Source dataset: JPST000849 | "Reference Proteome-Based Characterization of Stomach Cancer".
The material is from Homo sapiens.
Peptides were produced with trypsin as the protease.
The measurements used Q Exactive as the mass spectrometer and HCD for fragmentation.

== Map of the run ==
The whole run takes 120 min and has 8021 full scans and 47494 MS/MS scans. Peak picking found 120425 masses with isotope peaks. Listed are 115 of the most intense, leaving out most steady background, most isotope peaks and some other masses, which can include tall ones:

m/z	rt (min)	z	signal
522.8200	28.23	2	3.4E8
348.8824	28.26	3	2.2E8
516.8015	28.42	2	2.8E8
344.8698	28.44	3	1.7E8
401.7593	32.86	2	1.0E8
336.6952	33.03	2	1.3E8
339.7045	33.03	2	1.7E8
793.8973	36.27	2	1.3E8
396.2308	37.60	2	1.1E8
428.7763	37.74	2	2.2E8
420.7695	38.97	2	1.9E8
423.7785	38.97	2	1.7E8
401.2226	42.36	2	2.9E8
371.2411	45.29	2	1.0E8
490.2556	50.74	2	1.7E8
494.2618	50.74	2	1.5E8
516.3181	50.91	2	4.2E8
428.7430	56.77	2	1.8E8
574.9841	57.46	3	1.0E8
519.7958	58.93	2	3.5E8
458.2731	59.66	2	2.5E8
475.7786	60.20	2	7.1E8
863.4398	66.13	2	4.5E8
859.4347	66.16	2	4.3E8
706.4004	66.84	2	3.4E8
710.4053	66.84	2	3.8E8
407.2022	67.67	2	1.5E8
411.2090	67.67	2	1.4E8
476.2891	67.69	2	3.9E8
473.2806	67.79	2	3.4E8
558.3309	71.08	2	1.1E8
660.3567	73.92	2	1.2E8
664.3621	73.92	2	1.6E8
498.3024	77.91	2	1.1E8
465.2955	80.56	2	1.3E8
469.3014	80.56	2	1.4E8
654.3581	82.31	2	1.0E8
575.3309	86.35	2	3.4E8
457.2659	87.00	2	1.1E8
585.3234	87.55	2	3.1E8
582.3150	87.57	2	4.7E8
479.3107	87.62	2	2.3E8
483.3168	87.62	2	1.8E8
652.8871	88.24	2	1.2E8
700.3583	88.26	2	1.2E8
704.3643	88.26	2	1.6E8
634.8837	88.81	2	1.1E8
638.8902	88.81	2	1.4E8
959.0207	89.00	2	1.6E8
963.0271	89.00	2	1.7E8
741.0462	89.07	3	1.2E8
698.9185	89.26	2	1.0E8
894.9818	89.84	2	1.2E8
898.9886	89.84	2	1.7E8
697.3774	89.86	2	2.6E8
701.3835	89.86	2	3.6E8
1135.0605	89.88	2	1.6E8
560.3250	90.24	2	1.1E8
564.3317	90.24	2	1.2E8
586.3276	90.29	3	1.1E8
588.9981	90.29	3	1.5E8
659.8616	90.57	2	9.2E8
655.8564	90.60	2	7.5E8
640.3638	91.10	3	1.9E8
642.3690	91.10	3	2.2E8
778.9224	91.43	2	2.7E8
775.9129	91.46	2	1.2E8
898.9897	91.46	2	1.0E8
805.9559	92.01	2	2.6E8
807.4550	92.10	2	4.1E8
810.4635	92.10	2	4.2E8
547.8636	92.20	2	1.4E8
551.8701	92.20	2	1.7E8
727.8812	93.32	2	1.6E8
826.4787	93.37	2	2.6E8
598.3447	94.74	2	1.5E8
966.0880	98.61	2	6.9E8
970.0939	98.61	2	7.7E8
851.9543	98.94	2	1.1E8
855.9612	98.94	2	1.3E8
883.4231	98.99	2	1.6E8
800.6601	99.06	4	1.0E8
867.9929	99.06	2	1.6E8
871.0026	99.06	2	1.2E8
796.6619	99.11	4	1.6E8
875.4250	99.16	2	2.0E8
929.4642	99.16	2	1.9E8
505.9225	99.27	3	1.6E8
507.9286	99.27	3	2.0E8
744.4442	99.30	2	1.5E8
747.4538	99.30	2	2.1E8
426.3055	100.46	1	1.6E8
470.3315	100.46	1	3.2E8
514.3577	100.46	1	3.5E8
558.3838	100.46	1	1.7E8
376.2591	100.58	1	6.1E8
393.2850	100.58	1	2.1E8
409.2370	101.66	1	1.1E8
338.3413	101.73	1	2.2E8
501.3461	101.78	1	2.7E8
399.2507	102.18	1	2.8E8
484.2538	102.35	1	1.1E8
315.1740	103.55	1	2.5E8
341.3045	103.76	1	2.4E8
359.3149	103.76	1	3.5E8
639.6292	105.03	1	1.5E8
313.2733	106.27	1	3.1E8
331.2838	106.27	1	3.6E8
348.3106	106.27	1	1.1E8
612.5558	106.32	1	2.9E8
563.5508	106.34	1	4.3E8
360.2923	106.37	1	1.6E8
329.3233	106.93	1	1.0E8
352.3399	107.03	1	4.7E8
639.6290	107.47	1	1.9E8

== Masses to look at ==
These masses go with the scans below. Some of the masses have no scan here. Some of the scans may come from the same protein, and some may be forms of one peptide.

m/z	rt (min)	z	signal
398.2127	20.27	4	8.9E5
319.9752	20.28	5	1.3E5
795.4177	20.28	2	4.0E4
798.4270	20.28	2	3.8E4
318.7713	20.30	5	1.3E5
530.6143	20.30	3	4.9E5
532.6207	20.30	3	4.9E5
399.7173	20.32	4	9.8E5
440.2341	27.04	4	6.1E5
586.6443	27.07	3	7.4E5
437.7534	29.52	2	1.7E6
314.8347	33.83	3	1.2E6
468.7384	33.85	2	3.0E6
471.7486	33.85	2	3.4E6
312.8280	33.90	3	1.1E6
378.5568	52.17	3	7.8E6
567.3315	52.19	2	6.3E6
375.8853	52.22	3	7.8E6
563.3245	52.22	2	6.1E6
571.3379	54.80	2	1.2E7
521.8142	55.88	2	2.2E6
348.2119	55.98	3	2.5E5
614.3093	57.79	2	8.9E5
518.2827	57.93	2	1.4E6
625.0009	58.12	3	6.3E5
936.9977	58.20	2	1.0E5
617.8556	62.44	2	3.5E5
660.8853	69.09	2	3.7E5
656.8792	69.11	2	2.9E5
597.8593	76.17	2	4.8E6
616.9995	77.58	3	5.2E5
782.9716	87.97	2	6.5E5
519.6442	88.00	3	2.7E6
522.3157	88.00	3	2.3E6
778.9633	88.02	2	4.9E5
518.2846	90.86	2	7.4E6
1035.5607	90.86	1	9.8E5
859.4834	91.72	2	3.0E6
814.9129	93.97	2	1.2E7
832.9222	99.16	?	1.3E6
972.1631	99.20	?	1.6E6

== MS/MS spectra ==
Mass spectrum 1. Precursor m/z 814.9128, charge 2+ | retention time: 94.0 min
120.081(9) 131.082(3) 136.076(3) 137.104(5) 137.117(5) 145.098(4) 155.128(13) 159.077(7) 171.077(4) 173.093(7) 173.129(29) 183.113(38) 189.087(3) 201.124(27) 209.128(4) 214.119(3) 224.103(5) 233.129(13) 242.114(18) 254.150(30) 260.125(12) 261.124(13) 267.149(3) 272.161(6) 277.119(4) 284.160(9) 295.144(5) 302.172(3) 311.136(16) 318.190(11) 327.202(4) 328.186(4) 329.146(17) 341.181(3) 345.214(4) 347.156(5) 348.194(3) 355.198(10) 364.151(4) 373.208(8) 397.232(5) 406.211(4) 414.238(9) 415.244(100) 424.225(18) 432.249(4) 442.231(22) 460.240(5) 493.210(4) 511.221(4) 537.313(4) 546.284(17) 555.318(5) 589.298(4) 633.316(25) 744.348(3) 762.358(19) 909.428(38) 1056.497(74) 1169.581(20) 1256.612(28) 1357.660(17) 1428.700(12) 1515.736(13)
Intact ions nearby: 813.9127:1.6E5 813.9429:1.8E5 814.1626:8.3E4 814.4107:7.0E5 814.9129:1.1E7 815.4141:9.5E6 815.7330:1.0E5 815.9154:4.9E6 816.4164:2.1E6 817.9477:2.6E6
ID: ISATSIFFESMPYK[Label:13C(6)15N(2)] (0.99)
Source protein: Serine hydroxymethyltransferase, mitochondrial (SHMT2, P34897) (or a close relative)
Matched peaks: [(120.08, "Imm-F"), (131.08, "int(SA-CO)"), (136.08, "Imm-Y"), (137.12, "y1-H2O"), (145.10, "int(AT-CO)"), (155.13, "y1"), (159.08, "int(SA)"), (171.08, "int(TS-H2O)"), (173.09, "int(AT)"), (173.13, "a2"), (183.11, "b2-H2O"), (189.09, "int(TS)"), (201.12, "b2"), (233.13, "int(PY-CO)"), (242.11, "int(SAT-H2O)"), (254.15, "b3-H2O"), (260.13, "int(SAT)"), (261.12, "int(PY)"), (267.15, "int(FF-CO)"), (272.16, "b3"), (277.12, "int(FE)"), (284.16, "int(TSI-H2O)"), (295.14, "int(FF)"), (302.17, "int(TSI)"), (318.19, "y2"), (345.21, "a4"), (347.16, "int(SATS)"), (348.19, "int(SIF)"), (355.20, "b4-H2O"), (364.15, "int(FES)"), (373.21, "b4"), (397.23, "y3-H2O"), (415.24, "y3"), (432.25, "a5"), (442.23, "b5-H2O"), (460.24, "b5"), (511.22, "int(FFES)"), (546.28, "y4"), (555.32, "b6-H2O"), (633.32, "y5"), (744.35, "y6-H2O"), (762.36, "y6"), (909.43, "y7"), (1056.50, "y8"), (1169.58, "y9"), (1256.61, "y10"), (1357.66, "y11"), (1428.70, "y12"), (1515.74, "y13")]

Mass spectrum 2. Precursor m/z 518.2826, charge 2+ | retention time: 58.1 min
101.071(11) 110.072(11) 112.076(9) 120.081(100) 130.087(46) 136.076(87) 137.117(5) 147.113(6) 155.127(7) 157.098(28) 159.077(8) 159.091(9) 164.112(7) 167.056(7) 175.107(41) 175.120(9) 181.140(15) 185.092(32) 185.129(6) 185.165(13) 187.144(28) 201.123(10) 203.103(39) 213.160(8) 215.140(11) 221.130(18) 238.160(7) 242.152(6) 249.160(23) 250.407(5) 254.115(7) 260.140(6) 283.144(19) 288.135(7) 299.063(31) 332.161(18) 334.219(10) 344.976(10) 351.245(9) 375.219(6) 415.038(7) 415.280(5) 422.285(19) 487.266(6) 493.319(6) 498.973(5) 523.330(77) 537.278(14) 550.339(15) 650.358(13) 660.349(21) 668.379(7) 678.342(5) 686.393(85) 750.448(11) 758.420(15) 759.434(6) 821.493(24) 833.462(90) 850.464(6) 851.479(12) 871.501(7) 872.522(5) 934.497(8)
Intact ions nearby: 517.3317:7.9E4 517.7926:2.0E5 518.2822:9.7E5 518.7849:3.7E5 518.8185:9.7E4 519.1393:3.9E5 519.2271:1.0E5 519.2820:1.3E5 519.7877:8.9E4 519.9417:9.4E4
ID: TTFYTALGR[Label:13C(6)] (0.99)
Source protein: Exportin-7 (XPO7, Q9UIA9)
Matched peaks: [(120.08, "Imm-F"), (136.08, "Imm-Y"), (164.11, "y1-NH3"), (175.11, "a2"), (181.14, "y1"), (185.09, "b2-H2O"), (185.13, "int(AL)"), (203.10, "b2"), (238.16, "y2"), (242.15, "int(ALG)"), (332.16, "b3-H2O"), (334.22, "y3-NH3"), (351.25, "y3"), (422.29, "y4"), (523.33, "y5"), (668.38, "y6-H2O"), (686.39, "y6"), (833.46, "y7")]

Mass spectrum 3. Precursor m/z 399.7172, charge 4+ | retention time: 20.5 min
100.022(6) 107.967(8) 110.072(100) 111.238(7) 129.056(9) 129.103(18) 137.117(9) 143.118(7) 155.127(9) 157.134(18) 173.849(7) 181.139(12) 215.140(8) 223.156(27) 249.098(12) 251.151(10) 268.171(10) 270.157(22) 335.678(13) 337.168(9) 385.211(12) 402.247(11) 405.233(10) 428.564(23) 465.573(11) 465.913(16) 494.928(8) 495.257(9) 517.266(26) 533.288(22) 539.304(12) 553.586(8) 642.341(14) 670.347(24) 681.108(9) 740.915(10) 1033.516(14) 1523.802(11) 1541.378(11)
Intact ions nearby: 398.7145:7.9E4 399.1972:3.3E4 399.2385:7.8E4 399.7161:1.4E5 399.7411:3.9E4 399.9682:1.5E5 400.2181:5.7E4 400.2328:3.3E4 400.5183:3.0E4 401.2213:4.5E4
ID: LAQHITYVHQHSR[Label:13C(6)] (0.99)
Source protein: DNA replication licensing factor MCM7 (MCM7, P33993)
Matched peaks: [(110.07, "Imm-H"), (157.13, "a2"), (181.14, "y1"), (215.14, "int(IT)"), (223.16, "int(HI-CO)"), (251.15, "int(HI)"), (268.17, "y2"), (335.68, "y5++"), (385.21, "y6++"), (405.23, "y3"), (428.56, "y10+++"), (494.93, "y12+++"), (517.27, "y8++"), (533.29, "y4"), (642.34, "y10++"), (670.35, "y5"), (1033.52, "y8")]

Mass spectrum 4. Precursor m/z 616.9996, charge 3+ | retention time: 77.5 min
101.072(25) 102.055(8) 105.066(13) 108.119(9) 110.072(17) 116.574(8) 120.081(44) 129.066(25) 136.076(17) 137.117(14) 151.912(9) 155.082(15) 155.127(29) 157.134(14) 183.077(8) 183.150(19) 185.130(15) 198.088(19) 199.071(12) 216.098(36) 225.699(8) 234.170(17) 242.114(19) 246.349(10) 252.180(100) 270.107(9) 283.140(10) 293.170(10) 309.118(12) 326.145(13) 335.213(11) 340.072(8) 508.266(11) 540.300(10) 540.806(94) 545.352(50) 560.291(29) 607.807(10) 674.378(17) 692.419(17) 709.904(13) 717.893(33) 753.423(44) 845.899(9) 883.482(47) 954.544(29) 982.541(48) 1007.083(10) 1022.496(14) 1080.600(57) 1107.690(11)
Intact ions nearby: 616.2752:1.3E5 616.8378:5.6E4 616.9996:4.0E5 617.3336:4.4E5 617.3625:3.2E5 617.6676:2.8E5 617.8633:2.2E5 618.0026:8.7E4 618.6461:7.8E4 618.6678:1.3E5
ID: GASQASGPLPGPHFPLPGR[Label:13C(6)] (0.99)
Source protein: Thyroid receptor-interacting protein 6 (TRIP6, Q15654)
Matched peaks: [(101.07, "a2"), (110.07, "Imm-H"), (120.08, "Imm-F"), (129.07, "b2"), (155.08, "int(GP)"), (198.09, "b3-H2O"), (216.10, "b3"), (242.11, "int(SGP)"), (326.15, "b4-H2O"), (335.21, "y3"), (540.81, "y10++"), (545.35, "y5"), (674.38, "y13++"), (692.42, "y6"), (717.89, "y14++"), (753.42, "y15++"), (1080.60, "y10")]

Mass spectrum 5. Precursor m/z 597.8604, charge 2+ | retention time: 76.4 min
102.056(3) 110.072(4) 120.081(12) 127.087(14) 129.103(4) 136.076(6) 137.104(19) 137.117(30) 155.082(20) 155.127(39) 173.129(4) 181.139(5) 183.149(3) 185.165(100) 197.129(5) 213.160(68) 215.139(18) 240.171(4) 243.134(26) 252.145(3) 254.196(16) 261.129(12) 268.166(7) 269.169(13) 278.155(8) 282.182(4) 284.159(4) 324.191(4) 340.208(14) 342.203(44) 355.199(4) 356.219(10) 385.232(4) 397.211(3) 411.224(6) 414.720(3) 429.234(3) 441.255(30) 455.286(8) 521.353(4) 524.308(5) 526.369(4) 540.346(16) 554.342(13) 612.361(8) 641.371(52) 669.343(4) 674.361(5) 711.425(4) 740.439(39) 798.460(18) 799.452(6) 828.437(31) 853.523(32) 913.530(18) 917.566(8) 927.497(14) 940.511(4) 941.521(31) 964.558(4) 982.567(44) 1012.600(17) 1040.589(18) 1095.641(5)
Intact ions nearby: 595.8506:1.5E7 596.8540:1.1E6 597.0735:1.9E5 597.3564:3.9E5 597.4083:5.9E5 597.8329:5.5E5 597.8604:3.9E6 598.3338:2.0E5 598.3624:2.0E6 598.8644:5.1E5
ID: VLELVSITANK[Label:13C(6)15N(2)] (0.90)
Source protein: Serine hydroxymethyltransferase, mitochondrial (SHMT2, P34897)
Matched peaks: [(102.06, "Imm-E"), (137.12, "y1-H2O"), (155.13, "y1"), (185.17, "a2"), (197.13, "int(IT-H2O)"), (213.16, "b2"), (215.14, "int(IT)"), (243.13, "int(LE)"), (252.15, "y2-NH3"), (269.17, "y2"), (324.19, "b3-H2O"), (340.21, "y3"), (342.20, "b3"), (356.22, "int(LEL)"), (429.23, "int(ELVS)"), (441.26, "y4"), (455.29, "b4"), (554.34, "y5"), (641.37, "y6"), (740.44, "y7"), (853.52, "y8"), (964.56, "y9-H2O"), (982.57, "y9"), (1095.64, "y10")]

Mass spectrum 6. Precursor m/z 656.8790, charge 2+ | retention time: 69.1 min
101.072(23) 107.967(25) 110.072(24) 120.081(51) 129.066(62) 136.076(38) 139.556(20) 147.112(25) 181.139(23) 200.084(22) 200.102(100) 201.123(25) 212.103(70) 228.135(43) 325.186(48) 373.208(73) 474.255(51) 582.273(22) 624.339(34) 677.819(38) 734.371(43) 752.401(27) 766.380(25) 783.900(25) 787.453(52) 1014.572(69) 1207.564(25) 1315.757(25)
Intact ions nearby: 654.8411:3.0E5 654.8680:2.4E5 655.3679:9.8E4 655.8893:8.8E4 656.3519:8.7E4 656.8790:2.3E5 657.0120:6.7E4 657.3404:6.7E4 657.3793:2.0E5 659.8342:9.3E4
ID: GAAVNLTLVTPEK (0.99)
Source protein: Mitochondrial glutamate carrier 1 (SLC25A22, Q9H936) (or a close relative)
Matched peaks: [(101.07, "a2"), (129.07, "b2"), (147.11, "y1"), (200.10, "b3"), (201.12, "int(VT)"), (228.14, "int(NL)"), (373.21, "y3"), (474.26, "y4"), (787.45, "y7"), (1014.57, "y9")]

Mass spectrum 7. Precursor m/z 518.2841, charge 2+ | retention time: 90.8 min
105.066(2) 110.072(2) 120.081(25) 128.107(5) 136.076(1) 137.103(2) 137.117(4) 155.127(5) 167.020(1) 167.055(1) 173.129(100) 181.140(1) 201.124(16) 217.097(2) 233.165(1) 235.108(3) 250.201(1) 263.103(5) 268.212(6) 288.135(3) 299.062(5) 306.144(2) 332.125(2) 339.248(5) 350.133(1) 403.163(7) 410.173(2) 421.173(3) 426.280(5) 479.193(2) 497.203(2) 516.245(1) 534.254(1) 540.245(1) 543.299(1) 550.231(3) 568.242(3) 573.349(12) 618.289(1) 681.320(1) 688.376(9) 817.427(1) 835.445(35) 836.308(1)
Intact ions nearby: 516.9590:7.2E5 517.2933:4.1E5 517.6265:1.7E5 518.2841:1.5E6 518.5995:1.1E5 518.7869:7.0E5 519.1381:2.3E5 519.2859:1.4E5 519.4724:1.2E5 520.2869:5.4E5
ID: SIFDFSALK[Label:13C(6)15N(2)] (0.99)
Source protein: Phosphoglucomutase-1 (PGM1, P36871)
Matched peaks: [(120.08, "Imm-F"), (137.12, "y1-H2O"), (155.13, "y1"), (173.13, "a2"), (201.12, "b2"), (217.10, "int(FS-H2O)"), (235.11, "int(FS)"), (250.20, "y2-H2O"), (263.10, "int(FD)"), (268.21, "y2"), (288.14, "int(FSA-H2O)"), (306.14, "int(FSA)"), (332.13, "int(DFS-H2O)"), (339.25, "y3"), (350.13, "int(DFS)"), (410.17, "int(FDF)"), (421.17, "int(DFSA)"), (426.28, "y4"), (497.20, "int(FDFS)"), (573.35, "y5"), (688.38, "y6"), (817.43, "y7-H2O"), (835.45, "y7")]

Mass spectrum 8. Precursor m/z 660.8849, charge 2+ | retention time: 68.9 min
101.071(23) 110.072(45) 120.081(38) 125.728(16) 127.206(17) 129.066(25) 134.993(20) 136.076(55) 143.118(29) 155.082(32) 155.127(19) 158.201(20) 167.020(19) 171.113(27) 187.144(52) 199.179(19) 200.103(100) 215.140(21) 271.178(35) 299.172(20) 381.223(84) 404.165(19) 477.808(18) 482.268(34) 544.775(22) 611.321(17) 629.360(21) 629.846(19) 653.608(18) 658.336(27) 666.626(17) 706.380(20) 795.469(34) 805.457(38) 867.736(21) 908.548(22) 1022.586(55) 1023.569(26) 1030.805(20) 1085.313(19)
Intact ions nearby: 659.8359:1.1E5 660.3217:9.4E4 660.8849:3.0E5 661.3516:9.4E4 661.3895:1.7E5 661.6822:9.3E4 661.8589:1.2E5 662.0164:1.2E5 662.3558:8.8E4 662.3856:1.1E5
Relative to scan 6, this peptide measures about 8.01 Da heavier. The peaks in common include that scan's b2 and b3. Moved by the same mass: that scan's y1 to 155.13, y3 to 381.22, y4 to 482.27, y7 to 795.47, y9 to 1022.59.
ID: GAAVNLTLVTPEK[Label:13C(6)15N(2)] (0.99)
Source protein: Mitochondrial glutamate carrier 1 (SLC25A22, Q9H936) (or a close relative)
Matched peaks: [(101.07, "a2"), (129.07, "b2"), (155.13, "y1"), (200.10, "b3"), (271.18, "a4"), (299.17, "b4"), (381.22, "y3"), (482.27, "y4"), (795.47, "y7"), (908.55, "y8"), (1022.59, "y9")]

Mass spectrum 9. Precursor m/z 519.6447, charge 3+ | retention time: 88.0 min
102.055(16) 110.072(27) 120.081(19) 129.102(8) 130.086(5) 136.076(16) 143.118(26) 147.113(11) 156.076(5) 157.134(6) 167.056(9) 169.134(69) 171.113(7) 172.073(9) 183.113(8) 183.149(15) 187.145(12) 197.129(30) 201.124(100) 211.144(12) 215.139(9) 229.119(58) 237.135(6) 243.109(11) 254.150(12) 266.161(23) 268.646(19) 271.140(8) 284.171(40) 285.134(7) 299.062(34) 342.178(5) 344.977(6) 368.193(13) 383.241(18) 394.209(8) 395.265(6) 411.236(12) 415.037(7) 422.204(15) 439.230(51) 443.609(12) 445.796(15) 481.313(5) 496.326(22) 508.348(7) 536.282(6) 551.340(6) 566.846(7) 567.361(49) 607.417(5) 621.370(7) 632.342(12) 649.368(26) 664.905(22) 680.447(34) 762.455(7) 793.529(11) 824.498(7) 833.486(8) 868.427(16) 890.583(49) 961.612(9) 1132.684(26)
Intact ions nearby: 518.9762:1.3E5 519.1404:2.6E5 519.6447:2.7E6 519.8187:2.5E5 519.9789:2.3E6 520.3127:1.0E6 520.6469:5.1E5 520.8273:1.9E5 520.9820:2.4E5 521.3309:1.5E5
ID: VEPVGNAPLLALVHK (0.99)
Source protein: E3 ubiquitin-protein ligase TRIP12 (TRIP12, Q14669)
Matched peaks: [(102.06, "Imm-E"), (110.07, "Imm-H"), (129.10, "y1-H2O"), (130.09, "y1-NH3"), (147.11, "y1"), (169.13, "int(PV-CO)"), (172.07, "int(GN)"), (183.15, "int(PL-CO)"), (197.13, "int(PV)"), (201.12, "a2"), (211.14, "int(PL)"), (229.12, "b2"), (237.14, "int(VH)"), (243.11, "int(GNA)"), (254.15, "int(PVG)"), (266.16, "y2-H2O"), (271.14, "int(VGN)"), (284.17, "y2"), (342.18, "int(VGNA)"), (368.19, "int(PVGN)"), (383.24, "y3"), (395.27, "int(APLL)"), (439.23, "int(PVGNA)"), (443.61, "y13+++"), (445.80, "y8++"), (481.31, "y9++"), (496.33, "y4"), (508.35, "int(PLLAL)"), (536.28, "int(PVGNAP)"), (566.85, "y11++"), (567.36, "y5"), (607.42, "int(PLLALV)"), (664.91, "y13++"), (680.45, "y6"), (793.53, "y7"), (890.58, "y8"), (961.61, "y9"), (1132.68, "y11")]

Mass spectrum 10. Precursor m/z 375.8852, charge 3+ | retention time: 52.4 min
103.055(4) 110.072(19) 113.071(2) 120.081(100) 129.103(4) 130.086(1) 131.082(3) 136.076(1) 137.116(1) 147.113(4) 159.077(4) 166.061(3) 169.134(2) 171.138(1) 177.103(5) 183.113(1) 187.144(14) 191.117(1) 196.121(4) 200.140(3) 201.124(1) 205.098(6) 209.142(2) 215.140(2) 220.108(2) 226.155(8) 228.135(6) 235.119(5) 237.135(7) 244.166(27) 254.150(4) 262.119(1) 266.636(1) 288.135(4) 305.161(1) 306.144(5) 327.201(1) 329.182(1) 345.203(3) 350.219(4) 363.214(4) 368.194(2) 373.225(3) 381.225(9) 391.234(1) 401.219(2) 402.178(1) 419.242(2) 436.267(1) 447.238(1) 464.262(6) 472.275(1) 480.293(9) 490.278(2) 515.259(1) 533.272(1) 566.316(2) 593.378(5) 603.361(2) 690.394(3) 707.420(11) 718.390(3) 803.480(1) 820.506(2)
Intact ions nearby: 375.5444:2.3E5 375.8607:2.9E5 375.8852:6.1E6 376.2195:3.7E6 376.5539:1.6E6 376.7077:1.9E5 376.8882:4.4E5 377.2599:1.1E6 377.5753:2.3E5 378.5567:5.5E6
ID: FGTINIVHPK (0.99)
Source protein: Phosphoserine aminotransferase (PSAT1, Q9Y617)
Matched peaks: [(110.07, "Imm-H"), (120.08, "Imm-F"), (129.10, "y1-H2O"), (130.09, "y1-NH3"), (131.08, "int(GT-CO)"), (147.11, "y1"), (159.08, "int(GT)"), (177.10, "a2"), (187.14, "int(TI-CO)"), (191.12, "y3++"), (200.14, "int(IN-CO)"), (205.10, "b2"), (209.14, "int(VH-CO)"), (215.14, "int(TI)"), (226.16, "y2-H2O"), (228.14, "int(IN)"), (235.12, "int(HP)"), (237.14, "int(VH)"), (244.17, "y2"), (288.14, "b3-H2O"), (306.14, "b3"), (327.20, "int(NIV)"), (329.18, "int(TIN)"), (350.22, "int(IVH)"), (363.21, "y3-H2O"), (381.23, "y3"), (401.22, "b4-H2O"), (464.26, "int(NIVH)"), (480.29, "y4"), (515.26, "b5-H2O"), (533.27, "b5"), (593.38, "y5"), (690.39, "y6-NH3"), (707.42, "y6"), (803.48, "y7-NH3"), (820.51, "y7")]

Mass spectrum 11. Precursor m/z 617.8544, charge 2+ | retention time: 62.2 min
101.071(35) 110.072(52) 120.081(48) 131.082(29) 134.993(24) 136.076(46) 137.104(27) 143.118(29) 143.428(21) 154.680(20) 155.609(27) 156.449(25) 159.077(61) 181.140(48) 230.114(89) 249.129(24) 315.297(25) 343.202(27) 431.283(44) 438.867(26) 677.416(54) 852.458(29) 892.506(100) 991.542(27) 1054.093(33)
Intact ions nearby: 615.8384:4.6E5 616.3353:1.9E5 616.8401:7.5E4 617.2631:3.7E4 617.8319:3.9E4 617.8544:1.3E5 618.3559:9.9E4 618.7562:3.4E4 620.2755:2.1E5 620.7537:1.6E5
ID: SAALSQFVIHR[Label:13C(6)] (0.99)
Source protein: Probable phospholipid-transporting ATPase IIA (ATP9A, O75110)
Matched peaks: [(101.07, "Imm-Q"), (110.07, "Imm-H"), (120.08, "Imm-F"), (131.08, "a2"), (159.08, "b2"), (181.14, "y1"), (230.11, "b3"), (343.20, "b4"), (431.28, "y3"), (677.42, "y5"), (892.51, "y7")]

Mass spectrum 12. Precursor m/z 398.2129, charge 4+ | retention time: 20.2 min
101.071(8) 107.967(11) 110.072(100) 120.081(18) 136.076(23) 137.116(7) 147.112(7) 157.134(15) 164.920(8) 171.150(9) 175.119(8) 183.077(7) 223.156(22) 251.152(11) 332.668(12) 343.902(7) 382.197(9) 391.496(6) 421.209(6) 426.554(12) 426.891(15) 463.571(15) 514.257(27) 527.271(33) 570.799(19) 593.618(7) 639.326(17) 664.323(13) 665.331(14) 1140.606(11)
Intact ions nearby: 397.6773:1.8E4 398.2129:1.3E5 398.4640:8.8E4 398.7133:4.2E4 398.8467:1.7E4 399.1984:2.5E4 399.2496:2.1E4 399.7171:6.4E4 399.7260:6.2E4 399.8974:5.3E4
Relative to scan 3, the neutral mass is about 6.02 Da lighter. Shifted by that mass, divided by the ion's charge: scan 3's y1 to 175.12, y4 to 527.27, y5 to 664.32, y5++ to 332.67, y6++ to 382.20.
ID: LAQHITYVHQHSR (0.99)
Source protein: DNA replication licensing factor MCM7 (MCM7, P33993)
Matched peaks: [(101.07, "Imm-Q"), (110.07, "Imm-H"), (136.08, "Imm-Y"), (157.13, "a2"), (175.12, "y1"), (223.16, "int(HI-CO)"), (251.15, "int(HI)"), (332.67, "y5++"), (382.20, "y6++"), (426.55, "y10+++"), (426.89, "y10+++ 13C"), (514.26, "y8++"), (527.27, "y4"), (570.80, "y9++"), (639.33, "y10++"), (664.32, "y5"), (1140.61, "y9")]

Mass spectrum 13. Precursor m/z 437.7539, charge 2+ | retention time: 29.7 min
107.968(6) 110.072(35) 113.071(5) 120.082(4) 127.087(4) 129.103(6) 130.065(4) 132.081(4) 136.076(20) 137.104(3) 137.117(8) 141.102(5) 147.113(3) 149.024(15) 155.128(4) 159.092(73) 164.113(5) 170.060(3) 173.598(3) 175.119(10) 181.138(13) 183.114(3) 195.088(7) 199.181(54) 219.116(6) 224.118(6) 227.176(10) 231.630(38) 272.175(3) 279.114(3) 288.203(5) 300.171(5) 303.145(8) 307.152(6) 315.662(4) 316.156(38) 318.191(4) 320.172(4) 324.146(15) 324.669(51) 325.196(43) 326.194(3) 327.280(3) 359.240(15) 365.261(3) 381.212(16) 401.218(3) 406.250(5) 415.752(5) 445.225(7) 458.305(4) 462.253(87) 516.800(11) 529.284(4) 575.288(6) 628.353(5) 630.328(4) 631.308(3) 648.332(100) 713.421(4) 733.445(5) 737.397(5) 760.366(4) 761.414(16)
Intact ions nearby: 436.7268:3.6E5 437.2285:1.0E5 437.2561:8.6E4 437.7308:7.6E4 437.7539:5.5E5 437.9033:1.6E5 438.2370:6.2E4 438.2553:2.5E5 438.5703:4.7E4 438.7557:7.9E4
ID: LLWHGSR[Label:13C(6)] (0.99)
Source protein: Poly [ADP-ribose] polymerase 1 (PARP1, P09874) (or a close relative)
Matched peaks: [(110.07, "Imm-H"), (159.09, "Imm-W"), (164.11, "y1-NH3"), (181.14, "y1"), (195.09, "int(HG)"), (199.18, "a2"), (227.18, "b2"), (231.63, "y4++"), (272.18, "int(LW-CO)"), (300.17, "int(LW)"), (315.66, "y5-H2O++"), (316.16, "y5-NH3++"), (324.15, "int(WH)"), (324.67, "y5++"), (325.20, "y3"), (381.21, "y6++"), (445.23, "y4-NH3"), (462.25, "y4"), (631.31, "y5-NH3"), (648.33, "y5"), (761.41, "y6")]

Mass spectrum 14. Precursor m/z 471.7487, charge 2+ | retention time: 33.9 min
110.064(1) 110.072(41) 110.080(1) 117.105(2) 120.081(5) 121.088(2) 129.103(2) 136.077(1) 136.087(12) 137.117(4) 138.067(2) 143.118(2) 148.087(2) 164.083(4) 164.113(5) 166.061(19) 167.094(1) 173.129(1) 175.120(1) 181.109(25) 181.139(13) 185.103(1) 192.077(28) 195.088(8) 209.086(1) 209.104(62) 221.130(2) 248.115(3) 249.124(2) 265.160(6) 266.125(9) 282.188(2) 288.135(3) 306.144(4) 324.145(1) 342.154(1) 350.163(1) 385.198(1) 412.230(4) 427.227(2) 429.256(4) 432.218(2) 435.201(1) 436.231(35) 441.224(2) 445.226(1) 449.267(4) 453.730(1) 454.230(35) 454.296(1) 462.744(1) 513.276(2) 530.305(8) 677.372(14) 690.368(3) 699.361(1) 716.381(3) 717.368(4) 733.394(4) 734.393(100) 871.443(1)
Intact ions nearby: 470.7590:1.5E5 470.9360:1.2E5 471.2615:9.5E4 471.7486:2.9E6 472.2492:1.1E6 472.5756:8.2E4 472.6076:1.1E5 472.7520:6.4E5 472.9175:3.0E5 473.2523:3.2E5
ID: AHGFTFTR[Label:13C(6)] (0.99)
Source protein: Pyruvate dehydrogenase E1 component subunit alpha, somatic form, mitochondrial (PDHA1, P08559)
Matched peaks: [(110.07, "Imm-H"), (120.08, "Imm-F"), (164.11, "y1-NH3"), (167.09, "int(HG-CO)"), (181.11, "a2"), (181.14, "y1"), (195.09, "int(HG)"), (209.10, "b2"), (221.13, "int(FT-CO)"), (248.12, "b3-H2O"), (249.12, "int(FT)"), (265.16, "y2-NH3"), (266.13, "b3"), (282.19, "y2"), (288.14, "int(GFT-H2O)"), (306.14, "int(GFT)"), (342.15, "int(HGF)"), (412.23, "y3-NH3"), (427.23, "y7-H2O++"), (429.26, "y3"), (436.23, "y7++"), (462.74, "precursor-H2O++"), (513.28, "y4-NH3"), (530.31, "y4"), (677.37, "y5"), (716.38, "y6-H2O"), (717.37, "y6-NH3"), (734.39, "y6")]

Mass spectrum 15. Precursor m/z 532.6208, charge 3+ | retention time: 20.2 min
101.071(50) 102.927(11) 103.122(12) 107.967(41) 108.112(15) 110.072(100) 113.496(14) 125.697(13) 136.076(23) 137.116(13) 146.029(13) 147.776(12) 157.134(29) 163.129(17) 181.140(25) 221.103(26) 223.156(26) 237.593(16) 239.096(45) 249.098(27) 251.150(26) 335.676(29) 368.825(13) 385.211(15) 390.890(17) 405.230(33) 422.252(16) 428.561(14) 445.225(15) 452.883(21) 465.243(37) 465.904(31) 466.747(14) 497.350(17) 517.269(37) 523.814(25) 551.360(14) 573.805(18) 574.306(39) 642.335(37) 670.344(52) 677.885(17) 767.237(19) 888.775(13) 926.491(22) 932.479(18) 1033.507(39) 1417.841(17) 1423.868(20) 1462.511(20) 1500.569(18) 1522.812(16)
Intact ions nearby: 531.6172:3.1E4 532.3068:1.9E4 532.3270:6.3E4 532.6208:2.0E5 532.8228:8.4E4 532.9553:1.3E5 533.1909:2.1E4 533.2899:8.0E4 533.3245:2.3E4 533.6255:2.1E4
Same neutral mass as scan 3, in a different charge state and at about the same time. Shared peaks include that scan's y3, y5, y5++, y6++, y8, y8++, y10++ and y10+++.
ID: LAQHITYVHQHSR[Label:13C(6)] (0.99)
Source protein: DNA replication licensing factor MCM7 (MCM7, P33993)
Matched peaks: [(101.07, "Imm-Q"), (110.07, "Imm-H"), (136.08, "Imm-Y"), (157.13, "a2"), (163.13, "y1-H2O"), (181.14, "y1"), (335.68, "y5++"), (385.21, "y6++"), (405.23, "y3"), (428.56, "y10+++"), (466.75, "y7++"), (517.27, "y8++"), (573.81, "y9++"), (642.34, "y10++"), (670.34, "y5"), (932.48, "y7"), (1033.51, "y8")]

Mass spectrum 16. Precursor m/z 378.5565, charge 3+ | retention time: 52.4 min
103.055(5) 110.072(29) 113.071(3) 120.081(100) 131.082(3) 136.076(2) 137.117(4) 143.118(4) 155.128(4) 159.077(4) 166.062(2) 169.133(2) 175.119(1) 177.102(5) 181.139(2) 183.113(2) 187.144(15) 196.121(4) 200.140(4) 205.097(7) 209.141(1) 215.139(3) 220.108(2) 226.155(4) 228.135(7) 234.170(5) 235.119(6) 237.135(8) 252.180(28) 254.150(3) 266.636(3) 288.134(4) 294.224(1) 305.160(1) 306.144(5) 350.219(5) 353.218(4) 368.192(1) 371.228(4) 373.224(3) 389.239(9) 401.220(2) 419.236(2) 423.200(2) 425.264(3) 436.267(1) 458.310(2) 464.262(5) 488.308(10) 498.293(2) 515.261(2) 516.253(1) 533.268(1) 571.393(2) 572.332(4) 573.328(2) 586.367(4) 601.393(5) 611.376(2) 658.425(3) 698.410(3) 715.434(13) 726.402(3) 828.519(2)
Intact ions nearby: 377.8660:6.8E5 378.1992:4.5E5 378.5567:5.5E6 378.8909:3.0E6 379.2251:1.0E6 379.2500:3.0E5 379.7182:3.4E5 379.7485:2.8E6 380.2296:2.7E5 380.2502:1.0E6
Against scan 10, the neutral mass is about 8.01 Da heavier. The peaks in common include scan 10's b2, b3 and b5. Shifted by that mass: scan 10's y1 to 155.13, y2 to 252.18, y3 to 389.24, y4 to 488.31, y5 to 601.39.
ID: FGTINIVHPK[Label:13C(6)15N(2)] (0.99)
Source protein: Phosphoserine aminotransferase (PSAT1, Q9Y617)
Matched peaks: [(110.07, "Imm-H"), (120.08, "Imm-F"), (131.08, "int(GT-CO)"), (137.12, "y1-H2O"), (155.13, "y1"), (159.08, "int(GT)"), (177.10, "a2"), (187.14, "int(TI-CO)"), (200.14, "int(IN-CO)"), (205.10, "b2"), (209.14, "int(VH-CO)"), (215.14, "int(TI)"), (228.14, "int(IN)"), (234.17, "y2-H2O"), (235.12, "int(HP)"), (237.14, "int(VH)"), (252.18, "y2"), (288.13, "b3-H2O"), (306.14, "b3"), (350.22, "int(IVH)"), (371.23, "y3-H2O"), (389.24, "y3"), (401.22, "b4-H2O"), (464.26, "int(NIVH)"), (488.31, "y4"), (515.26, "b5-H2O"), (533.27, "b5"), (601.39, "y5"), (698.41, "y6-NH3"), (715.43, "y6"), (828.52, "y7")]

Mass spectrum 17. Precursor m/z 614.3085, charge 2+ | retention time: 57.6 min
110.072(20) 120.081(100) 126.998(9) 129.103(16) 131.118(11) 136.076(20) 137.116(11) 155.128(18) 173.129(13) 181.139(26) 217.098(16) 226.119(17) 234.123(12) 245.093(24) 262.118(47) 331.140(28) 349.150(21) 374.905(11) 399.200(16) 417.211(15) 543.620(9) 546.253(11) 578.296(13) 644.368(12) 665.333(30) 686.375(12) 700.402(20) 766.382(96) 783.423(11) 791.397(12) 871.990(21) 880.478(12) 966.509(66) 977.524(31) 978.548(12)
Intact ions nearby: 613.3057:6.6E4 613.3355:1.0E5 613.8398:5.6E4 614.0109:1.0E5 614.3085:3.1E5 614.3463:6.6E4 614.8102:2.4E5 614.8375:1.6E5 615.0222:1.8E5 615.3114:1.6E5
ID: FNSITSAYYR[Label:13C(6)] (0.99)
Source protein: Ras-related protein Rab-12 (RAB12, Q6IQ22)
Matched peaks: [(120.08, "Imm-F"), (136.08, "Imm-Y"), (181.14, "y1"), (234.12, "a2"), (245.09, "b2-NH3"), (262.12, "b2"), (331.14, "b3-H2O"), (349.15, "b3"), (546.25, "b5-NH3"), (578.30, "y4"), (665.33, "y5"), (766.38, "y6"), (966.51, "y8")]

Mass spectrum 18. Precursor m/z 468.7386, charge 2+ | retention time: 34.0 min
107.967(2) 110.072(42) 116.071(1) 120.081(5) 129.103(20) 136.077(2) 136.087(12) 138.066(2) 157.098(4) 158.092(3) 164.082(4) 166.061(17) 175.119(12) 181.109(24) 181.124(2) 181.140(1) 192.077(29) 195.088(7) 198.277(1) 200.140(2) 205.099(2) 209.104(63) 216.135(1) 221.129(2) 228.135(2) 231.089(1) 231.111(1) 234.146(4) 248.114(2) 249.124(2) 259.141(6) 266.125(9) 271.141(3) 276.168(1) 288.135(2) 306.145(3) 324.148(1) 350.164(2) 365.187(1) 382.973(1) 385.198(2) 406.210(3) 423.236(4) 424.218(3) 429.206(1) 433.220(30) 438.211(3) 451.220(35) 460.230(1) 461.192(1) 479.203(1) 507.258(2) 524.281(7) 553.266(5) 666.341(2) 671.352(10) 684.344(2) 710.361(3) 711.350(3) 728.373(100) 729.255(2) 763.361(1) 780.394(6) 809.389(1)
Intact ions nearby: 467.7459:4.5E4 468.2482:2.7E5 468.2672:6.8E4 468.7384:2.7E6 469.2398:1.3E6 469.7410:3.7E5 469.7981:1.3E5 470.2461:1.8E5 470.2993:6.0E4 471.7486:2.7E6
Against scan 14, the neutral mass is about 6.02 Da lighter. The peaks in common include scan 14's b2 and b3. Moved by the same mass: scan 14's y1 to 175.12, y2 to 276.17, y3 to 423.24, y4 to 524.28, y5 to 671.35.
ID: AHGFTFTR (0.99)
Source protein: Pyruvate dehydrogenase E1 component subunit alpha, somatic form, mitochondrial (PDHA1, P08559)
Matched peaks: [(110.07, "Imm-H"), (120.08, "Imm-F"), (158.09, "y1-NH3"), (175.12, "y1"), (181.11, "a2"), (195.09, "int(HG)"), (205.10, "int(GF)"), (209.10, "b2"), (221.13, "int(FT-CO)"), (231.11, "int(FT-H2O)"), (248.11, "b3-H2O"), (249.12, "int(FT)"), (259.14, "y2-NH3"), (266.13, "b3"), (276.17, "y2"), (288.14, "int(GFT-H2O)"), (306.15, "int(GFT)"), (406.21, "y3-NH3"), (423.24, "y3"), (424.22, "y7-H2O++"), (433.22, "y7++"), (460.23, "precursor-NH3++"), (507.26, "y4-NH3"), (524.28, "y4"), (671.35, "y5"), (710.36, "y6-H2O"), (711.35, "y6-NH3"), (728.37, "y6")]

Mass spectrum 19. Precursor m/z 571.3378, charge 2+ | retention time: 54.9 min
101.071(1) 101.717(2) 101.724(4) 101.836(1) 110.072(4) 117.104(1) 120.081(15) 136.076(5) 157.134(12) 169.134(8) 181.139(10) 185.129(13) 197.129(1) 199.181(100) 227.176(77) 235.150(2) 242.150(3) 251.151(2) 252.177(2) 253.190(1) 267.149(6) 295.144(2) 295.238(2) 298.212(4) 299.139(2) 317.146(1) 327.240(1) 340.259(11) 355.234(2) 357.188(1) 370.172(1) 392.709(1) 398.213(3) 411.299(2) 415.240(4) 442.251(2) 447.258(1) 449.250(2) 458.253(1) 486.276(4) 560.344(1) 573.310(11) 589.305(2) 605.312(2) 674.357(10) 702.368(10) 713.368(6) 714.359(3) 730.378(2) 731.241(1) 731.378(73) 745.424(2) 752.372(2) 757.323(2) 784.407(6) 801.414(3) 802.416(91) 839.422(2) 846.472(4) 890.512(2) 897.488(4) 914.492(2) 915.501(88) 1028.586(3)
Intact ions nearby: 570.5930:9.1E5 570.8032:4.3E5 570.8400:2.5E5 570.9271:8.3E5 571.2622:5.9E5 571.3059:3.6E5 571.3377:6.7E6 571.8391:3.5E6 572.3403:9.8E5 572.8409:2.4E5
ID: LIIAGTSAYAR[Label:13C(6)] (0.99)
Source protein: Serine hydroxymethyltransferase, mitochondrial (SHMT2, P34897)
Matched peaks: [(136.08, "Imm-Y"), (157.13, "int(IA-CO)"), (181.14, "y1"), (185.13, "int(IA)"), (199.18, "a2"), (227.18, "b2"), (235.15, "y2-NH3"), (242.15, "int(IAG)"), (252.18, "y2"), (298.21, "int(IIA)"), (317.15, "int(AGTS)"), (340.26, "b3"), (355.23, "int(IIAG)"), (357.19, "y7-H2O++"), (392.71, "y8-H2O++"), (398.21, "y3-NH3"), (411.30, "b4"), (415.24, "y3"), (449.25, "y9-H2O++"), (458.25, "y9++"), (486.28, "y4"), (573.31, "y5"), (674.36, "y6"), (713.37, "y7-H2O"), (731.38, "y7"), (784.41, "y8-H2O"), (802.42, "y8"), (897.49, "y9-H2O"), (915.50, "y9"), (1028.59, "y10")]

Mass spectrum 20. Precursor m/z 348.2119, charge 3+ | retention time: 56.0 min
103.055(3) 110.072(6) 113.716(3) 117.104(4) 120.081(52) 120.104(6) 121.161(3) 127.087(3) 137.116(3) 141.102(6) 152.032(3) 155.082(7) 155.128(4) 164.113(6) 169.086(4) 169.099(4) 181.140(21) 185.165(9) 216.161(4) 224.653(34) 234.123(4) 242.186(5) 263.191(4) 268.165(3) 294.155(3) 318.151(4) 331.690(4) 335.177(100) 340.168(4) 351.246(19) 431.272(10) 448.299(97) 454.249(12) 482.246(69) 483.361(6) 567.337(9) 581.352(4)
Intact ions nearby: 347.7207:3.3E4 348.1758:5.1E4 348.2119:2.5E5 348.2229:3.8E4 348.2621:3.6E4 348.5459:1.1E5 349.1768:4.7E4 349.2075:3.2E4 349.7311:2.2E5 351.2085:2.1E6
ID: R[Label:13C(6)]GDFIPGLR[Label:13C(6)] (0.99)
Source protein: Pyruvate dehydrogenase E1 component subunit alpha, somatic form, mitochondrial (PDHA1, P08559)
Matched peaks: [(120.08, "Imm-F"), (127.09, "int(PG-CO)"), (155.08, "int(PG)"), (164.11, "y1-NH3"), (181.14, "y1"), (224.65, "y4++"), (268.17, "int(IPG)"), (318.15, "b3-NH3"), (335.18, "b3"), (351.25, "y3"), (431.27, "y4-NH3"), (448.30, "y4"), (454.25, "a4"), (482.25, "b4")]

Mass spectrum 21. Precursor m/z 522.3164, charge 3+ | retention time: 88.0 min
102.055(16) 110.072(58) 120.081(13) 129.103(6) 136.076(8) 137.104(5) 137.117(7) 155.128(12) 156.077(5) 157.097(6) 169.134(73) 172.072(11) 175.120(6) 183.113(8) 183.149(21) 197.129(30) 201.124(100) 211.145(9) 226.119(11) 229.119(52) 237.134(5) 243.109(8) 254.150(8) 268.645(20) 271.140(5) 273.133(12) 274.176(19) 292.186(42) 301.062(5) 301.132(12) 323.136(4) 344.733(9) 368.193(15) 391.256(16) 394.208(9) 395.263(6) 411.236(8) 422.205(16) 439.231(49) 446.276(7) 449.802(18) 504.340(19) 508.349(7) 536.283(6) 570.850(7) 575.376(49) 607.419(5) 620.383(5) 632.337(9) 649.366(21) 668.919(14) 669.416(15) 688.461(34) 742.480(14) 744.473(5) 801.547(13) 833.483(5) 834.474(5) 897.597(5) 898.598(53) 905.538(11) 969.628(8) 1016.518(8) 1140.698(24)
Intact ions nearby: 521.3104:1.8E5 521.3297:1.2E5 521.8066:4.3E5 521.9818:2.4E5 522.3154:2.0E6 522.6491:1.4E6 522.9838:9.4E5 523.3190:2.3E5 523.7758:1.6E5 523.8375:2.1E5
Against scan 9, the neutral mass is about 8.02 Da heavier. The peaks in common include scan 9's b2. Shifted by that mass: that scan's y1 to 155.13, y2 to 292.19, y3 to 391.26, y4 to 504.34, y5 to 575.38.
ID: VEPVGNAPLLALVHK[Label:13C(6)15N(2)] (0.99)
Source protein: E3 ubiquitin-protein ligase TRIP12 (TRIP12, Q14669)
Matched peaks: [(102.06, "Imm-E"), (110.07, "Imm-H"), (129.10, "int(VG-CO)"), (137.12, "y1-H2O"), (155.13, "y1"), (157.10, "int(VG)"), (169.13, "int(PV-CO)"), (172.07, "int(GN)"), (183.15, "int(PL-CO)"), (197.13, "int(PV)"), (201.12, "a2"), (211.15, "int(PL)"), (229.12, "b2"), (237.13, "int(VH)"), (243.11, "int(GNA)"), (254.15, "int(PVG)"), (271.14, "int(VGN)"), (274.18, "y2-H2O"), (292.19, "y2"), (344.73, "y6++"), (368.19, "int(PVGN)"), (391.26, "y3"), (395.26, "int(APLL)"), (439.23, "int(PVGNA)"), (446.28, "y13+++"), (449.80, "y8++"), (504.34, "y4"), (508.35, "int(PLLAL)"), (536.28, "int(PVGNAP)"), (570.85, "y11++"), (575.38, "y5"), (607.42, "int(PLLALV)"), (620.38, "y12++"), (668.92, "y13++"), (669.42, "y13++ 13C"), (688.46, "y6"), (801.55, "y7"), (898.60, "y8"), (969.63, "y9"), (1140.70, "y11")]

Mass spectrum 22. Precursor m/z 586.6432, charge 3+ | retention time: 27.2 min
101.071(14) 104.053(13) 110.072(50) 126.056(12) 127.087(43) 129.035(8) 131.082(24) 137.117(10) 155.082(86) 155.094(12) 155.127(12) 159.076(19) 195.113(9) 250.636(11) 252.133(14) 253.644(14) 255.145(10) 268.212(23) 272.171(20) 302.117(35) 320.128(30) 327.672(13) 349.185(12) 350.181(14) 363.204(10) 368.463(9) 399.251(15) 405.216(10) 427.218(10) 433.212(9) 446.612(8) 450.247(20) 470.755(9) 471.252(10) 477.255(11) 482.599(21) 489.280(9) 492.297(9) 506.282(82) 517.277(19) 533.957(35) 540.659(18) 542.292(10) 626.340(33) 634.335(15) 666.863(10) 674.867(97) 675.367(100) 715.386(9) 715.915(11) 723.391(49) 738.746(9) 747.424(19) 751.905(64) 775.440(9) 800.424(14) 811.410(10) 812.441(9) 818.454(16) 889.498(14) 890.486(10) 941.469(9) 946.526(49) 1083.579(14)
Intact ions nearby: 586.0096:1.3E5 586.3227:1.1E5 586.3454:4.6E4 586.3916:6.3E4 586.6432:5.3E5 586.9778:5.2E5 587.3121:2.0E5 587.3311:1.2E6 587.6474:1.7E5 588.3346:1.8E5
ID: GTPGPPPAHGAALQPHPR (0.99)
Source protein: Thyroid receptor-interacting protein 6 (TRIP6, Q15654)
Matched peaks: [(101.07, "Imm-Q"), (110.07, "Imm-H"), (127.09, "int(PG-CO)"), (131.08, "a2"), (155.08, "int(PG)"), (159.08, "b2"), (195.11, "int(PP)"), (252.13, "int(PGP)"), (253.64, "y4++"), (255.15, "y2-NH3"), (272.17, "y2"), (349.19, "int(PGPP)"), (363.20, "int(PPPA)"), (506.28, "y4"), (517.28, "int(PGPPPA)"), (533.96, "y16+++"), (542.29, "y10++"), (626.34, "y12++"), (634.34, "y5"), (674.87, "y13++"), (675.37, "y13++ 13C"), (723.39, "y14++"), (747.42, "y6"), (751.91, "y15++"), (800.42, "y16++"), (818.45, "y7"), (889.50, "y8"), (946.53, "y9"), (1083.58, "y10")]

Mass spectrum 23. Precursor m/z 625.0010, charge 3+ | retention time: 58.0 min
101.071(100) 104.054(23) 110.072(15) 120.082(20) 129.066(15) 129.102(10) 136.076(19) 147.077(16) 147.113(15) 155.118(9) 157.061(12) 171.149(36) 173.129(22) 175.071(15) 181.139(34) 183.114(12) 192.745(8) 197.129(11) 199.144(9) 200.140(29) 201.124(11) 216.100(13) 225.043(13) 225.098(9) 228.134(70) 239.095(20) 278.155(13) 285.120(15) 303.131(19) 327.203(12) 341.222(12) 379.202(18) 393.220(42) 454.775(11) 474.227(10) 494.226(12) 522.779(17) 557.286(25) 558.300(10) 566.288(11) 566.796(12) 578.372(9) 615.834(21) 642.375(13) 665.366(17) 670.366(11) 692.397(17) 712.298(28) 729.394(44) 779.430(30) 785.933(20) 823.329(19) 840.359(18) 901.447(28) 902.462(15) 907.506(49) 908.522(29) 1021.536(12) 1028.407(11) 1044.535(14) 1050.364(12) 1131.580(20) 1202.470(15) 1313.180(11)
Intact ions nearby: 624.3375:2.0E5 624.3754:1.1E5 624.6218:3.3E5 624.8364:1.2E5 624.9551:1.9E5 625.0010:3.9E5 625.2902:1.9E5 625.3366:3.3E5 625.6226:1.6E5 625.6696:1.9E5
ID: SSQIGAVVSHQSSVIPDR[Label:13C(6)] (0.99)
Source protein: Pyridoxine-5'-phosphate oxidase (PNPO, Q9NVS9)
Matched peaks: [(101.07, "Imm-Q"), (110.07, "Imm-H"), (147.08, "a2"), (157.06, "b2-H2O"), (175.07, "b2"), (181.14, "y1"), (228.13, "int(GAV)"), (278.16, "y2-H2O"), (285.12, "b3-H2O"), (303.13, "b3"), (327.20, "int(GAVV)"), (393.22, "y3"), (522.78, "y9++"), (557.29, "y10-H2O++"), (566.29, "y10++"), (615.83, "y11++"), (665.37, "y12++"), (692.40, "y6"), (729.39, "y14++"), (779.43, "y7"), (785.93, "y15++"), (907.51, "y8"), (1044.54, "y9"), (1131.58, "y10")]

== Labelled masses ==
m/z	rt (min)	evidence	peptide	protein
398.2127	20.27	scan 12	LAQHITYVHQHSR	MCM7
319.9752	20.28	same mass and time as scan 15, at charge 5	LAQHITYVHQHSR[Label:13C(6)]	MCM7
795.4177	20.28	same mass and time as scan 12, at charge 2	LAQHITYVHQHSR	MCM7
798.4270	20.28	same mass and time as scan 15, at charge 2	LAQHITYVHQHSR[Label:13C(6)]	MCM7
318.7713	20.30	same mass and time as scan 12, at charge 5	LAQHITYVHQHSR	MCM7
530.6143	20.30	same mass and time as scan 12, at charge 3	LAQHITYVHQHSR	MCM7
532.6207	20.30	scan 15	LAQHITYVHQHSR[Label:13C(6)]	MCM7
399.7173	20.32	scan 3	LAQHITYVHQHSR[Label:13C(6)]	MCM7
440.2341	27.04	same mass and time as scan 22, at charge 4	GTPGPPPAHGAALQPHPR	TRIP6
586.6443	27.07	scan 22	GTPGPPPAHGAALQPHPR	TRIP6
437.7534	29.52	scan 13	LLWHGSR[Label:13C(6)]	PARP1 (or a close relative)
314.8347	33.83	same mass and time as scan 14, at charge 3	AHGFTFTR[Label:13C(6)]	PDHA1
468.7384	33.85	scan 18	AHGFTFTR	PDHA1
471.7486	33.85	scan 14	AHGFTFTR[Label:13C(6)]	PDHA1
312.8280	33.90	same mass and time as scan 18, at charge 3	AHGFTFTR	PDHA1
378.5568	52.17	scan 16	FGTINIVHPK[Label:13C(6)15N(2)]	PSAT1
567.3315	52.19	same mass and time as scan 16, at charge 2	FGTINIVHPK[Label:13C(6)15N(2)]	PSAT1
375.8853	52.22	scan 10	FGTINIVHPK	PSAT1
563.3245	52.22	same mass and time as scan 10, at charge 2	FGTINIVHPK	PSAT1
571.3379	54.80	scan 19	LIIAGTSAYAR[Label:13C(6)]	SHMT2
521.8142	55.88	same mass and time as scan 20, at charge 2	R[Label:13C(6)]GDFIPGLR[Label:13C(6)]	PDHA1
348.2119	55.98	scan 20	R[Label:13C(6)]GDFIPGLR[Label:13C(6)]	PDHA1
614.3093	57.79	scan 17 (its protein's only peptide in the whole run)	FNSITSAYYR[Label:13C(6)]	RAB12 (rests on one peptide)
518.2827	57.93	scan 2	TTFYTALGR[Label:13C(6)]	XPO7
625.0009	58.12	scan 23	SSQIGAVVSHQSSVIPDR[Label:13C(6)]	PNPO
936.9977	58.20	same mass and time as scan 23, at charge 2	SSQIGAVVSHQSSVIPDR[Label:13C(6)]	PNPO
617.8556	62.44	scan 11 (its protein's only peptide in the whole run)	SAALSQFVIHR[Label:13C(6)]	ATP9A (rests on one peptide)
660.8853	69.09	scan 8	GAAVNLTLVTPEK[Label:13C(6)15N(2)]	SLC25A22 (or a close relative)
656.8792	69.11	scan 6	GAAVNLTLVTPEK	SLC25A22 (or a close relative)
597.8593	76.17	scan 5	VLELVSITANK[Label:13C(6)15N(2)]	SHMT2
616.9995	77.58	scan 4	GASQASGPLPGPHFPLPGR[Label:13C(6)]	TRIP6
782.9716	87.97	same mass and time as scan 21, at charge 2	VEPVGNAPLLALVHK[Label:13C(6)15N(2)]	TRIP12
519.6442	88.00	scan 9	VEPVGNAPLLALVHK	TRIP12
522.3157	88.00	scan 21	VEPVGNAPLLALVHK[Label:13C(6)15N(2)]	TRIP12
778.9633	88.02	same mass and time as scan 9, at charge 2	VEPVGNAPLLALVHK	TRIP12
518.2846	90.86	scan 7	SIFDFSALK[Label:13C(6)15N(2)]	PGM1
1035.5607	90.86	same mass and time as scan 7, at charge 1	SIFDFSALK[Label:13C(6)15N(2)]	PGM1
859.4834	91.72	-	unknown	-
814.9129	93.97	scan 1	ISATSIFFESMPYK[Label:13C(6)15N(2)]	SHMT2 (or a close relative)
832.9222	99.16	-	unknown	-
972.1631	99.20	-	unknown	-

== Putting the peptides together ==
- Scans 1, 5 and 19: 3 peptides of Serine hydroxymethyltransferase, mitochondrial (SHMT2, P34897). These scans cover residues 183-196, 220-230 and 399-409 of its 504 residues. 1 of the peptides could also come from a close relative.
- Scans 4 and 22: 2 peptides of Thyroid receptor-interacting protein 6 (TRIP6, Q15654). These scans cover residues 26-43 and 187-205 of its 476 residues.
- Scans 14, 18 and 20: 2 peptides of Pyruvate dehydrogenase E1 component subunit alpha, somatic form, mitochondrial (PDHA1, P08559). These scans cover residues 120-127 and 245-253 of its 390 residues.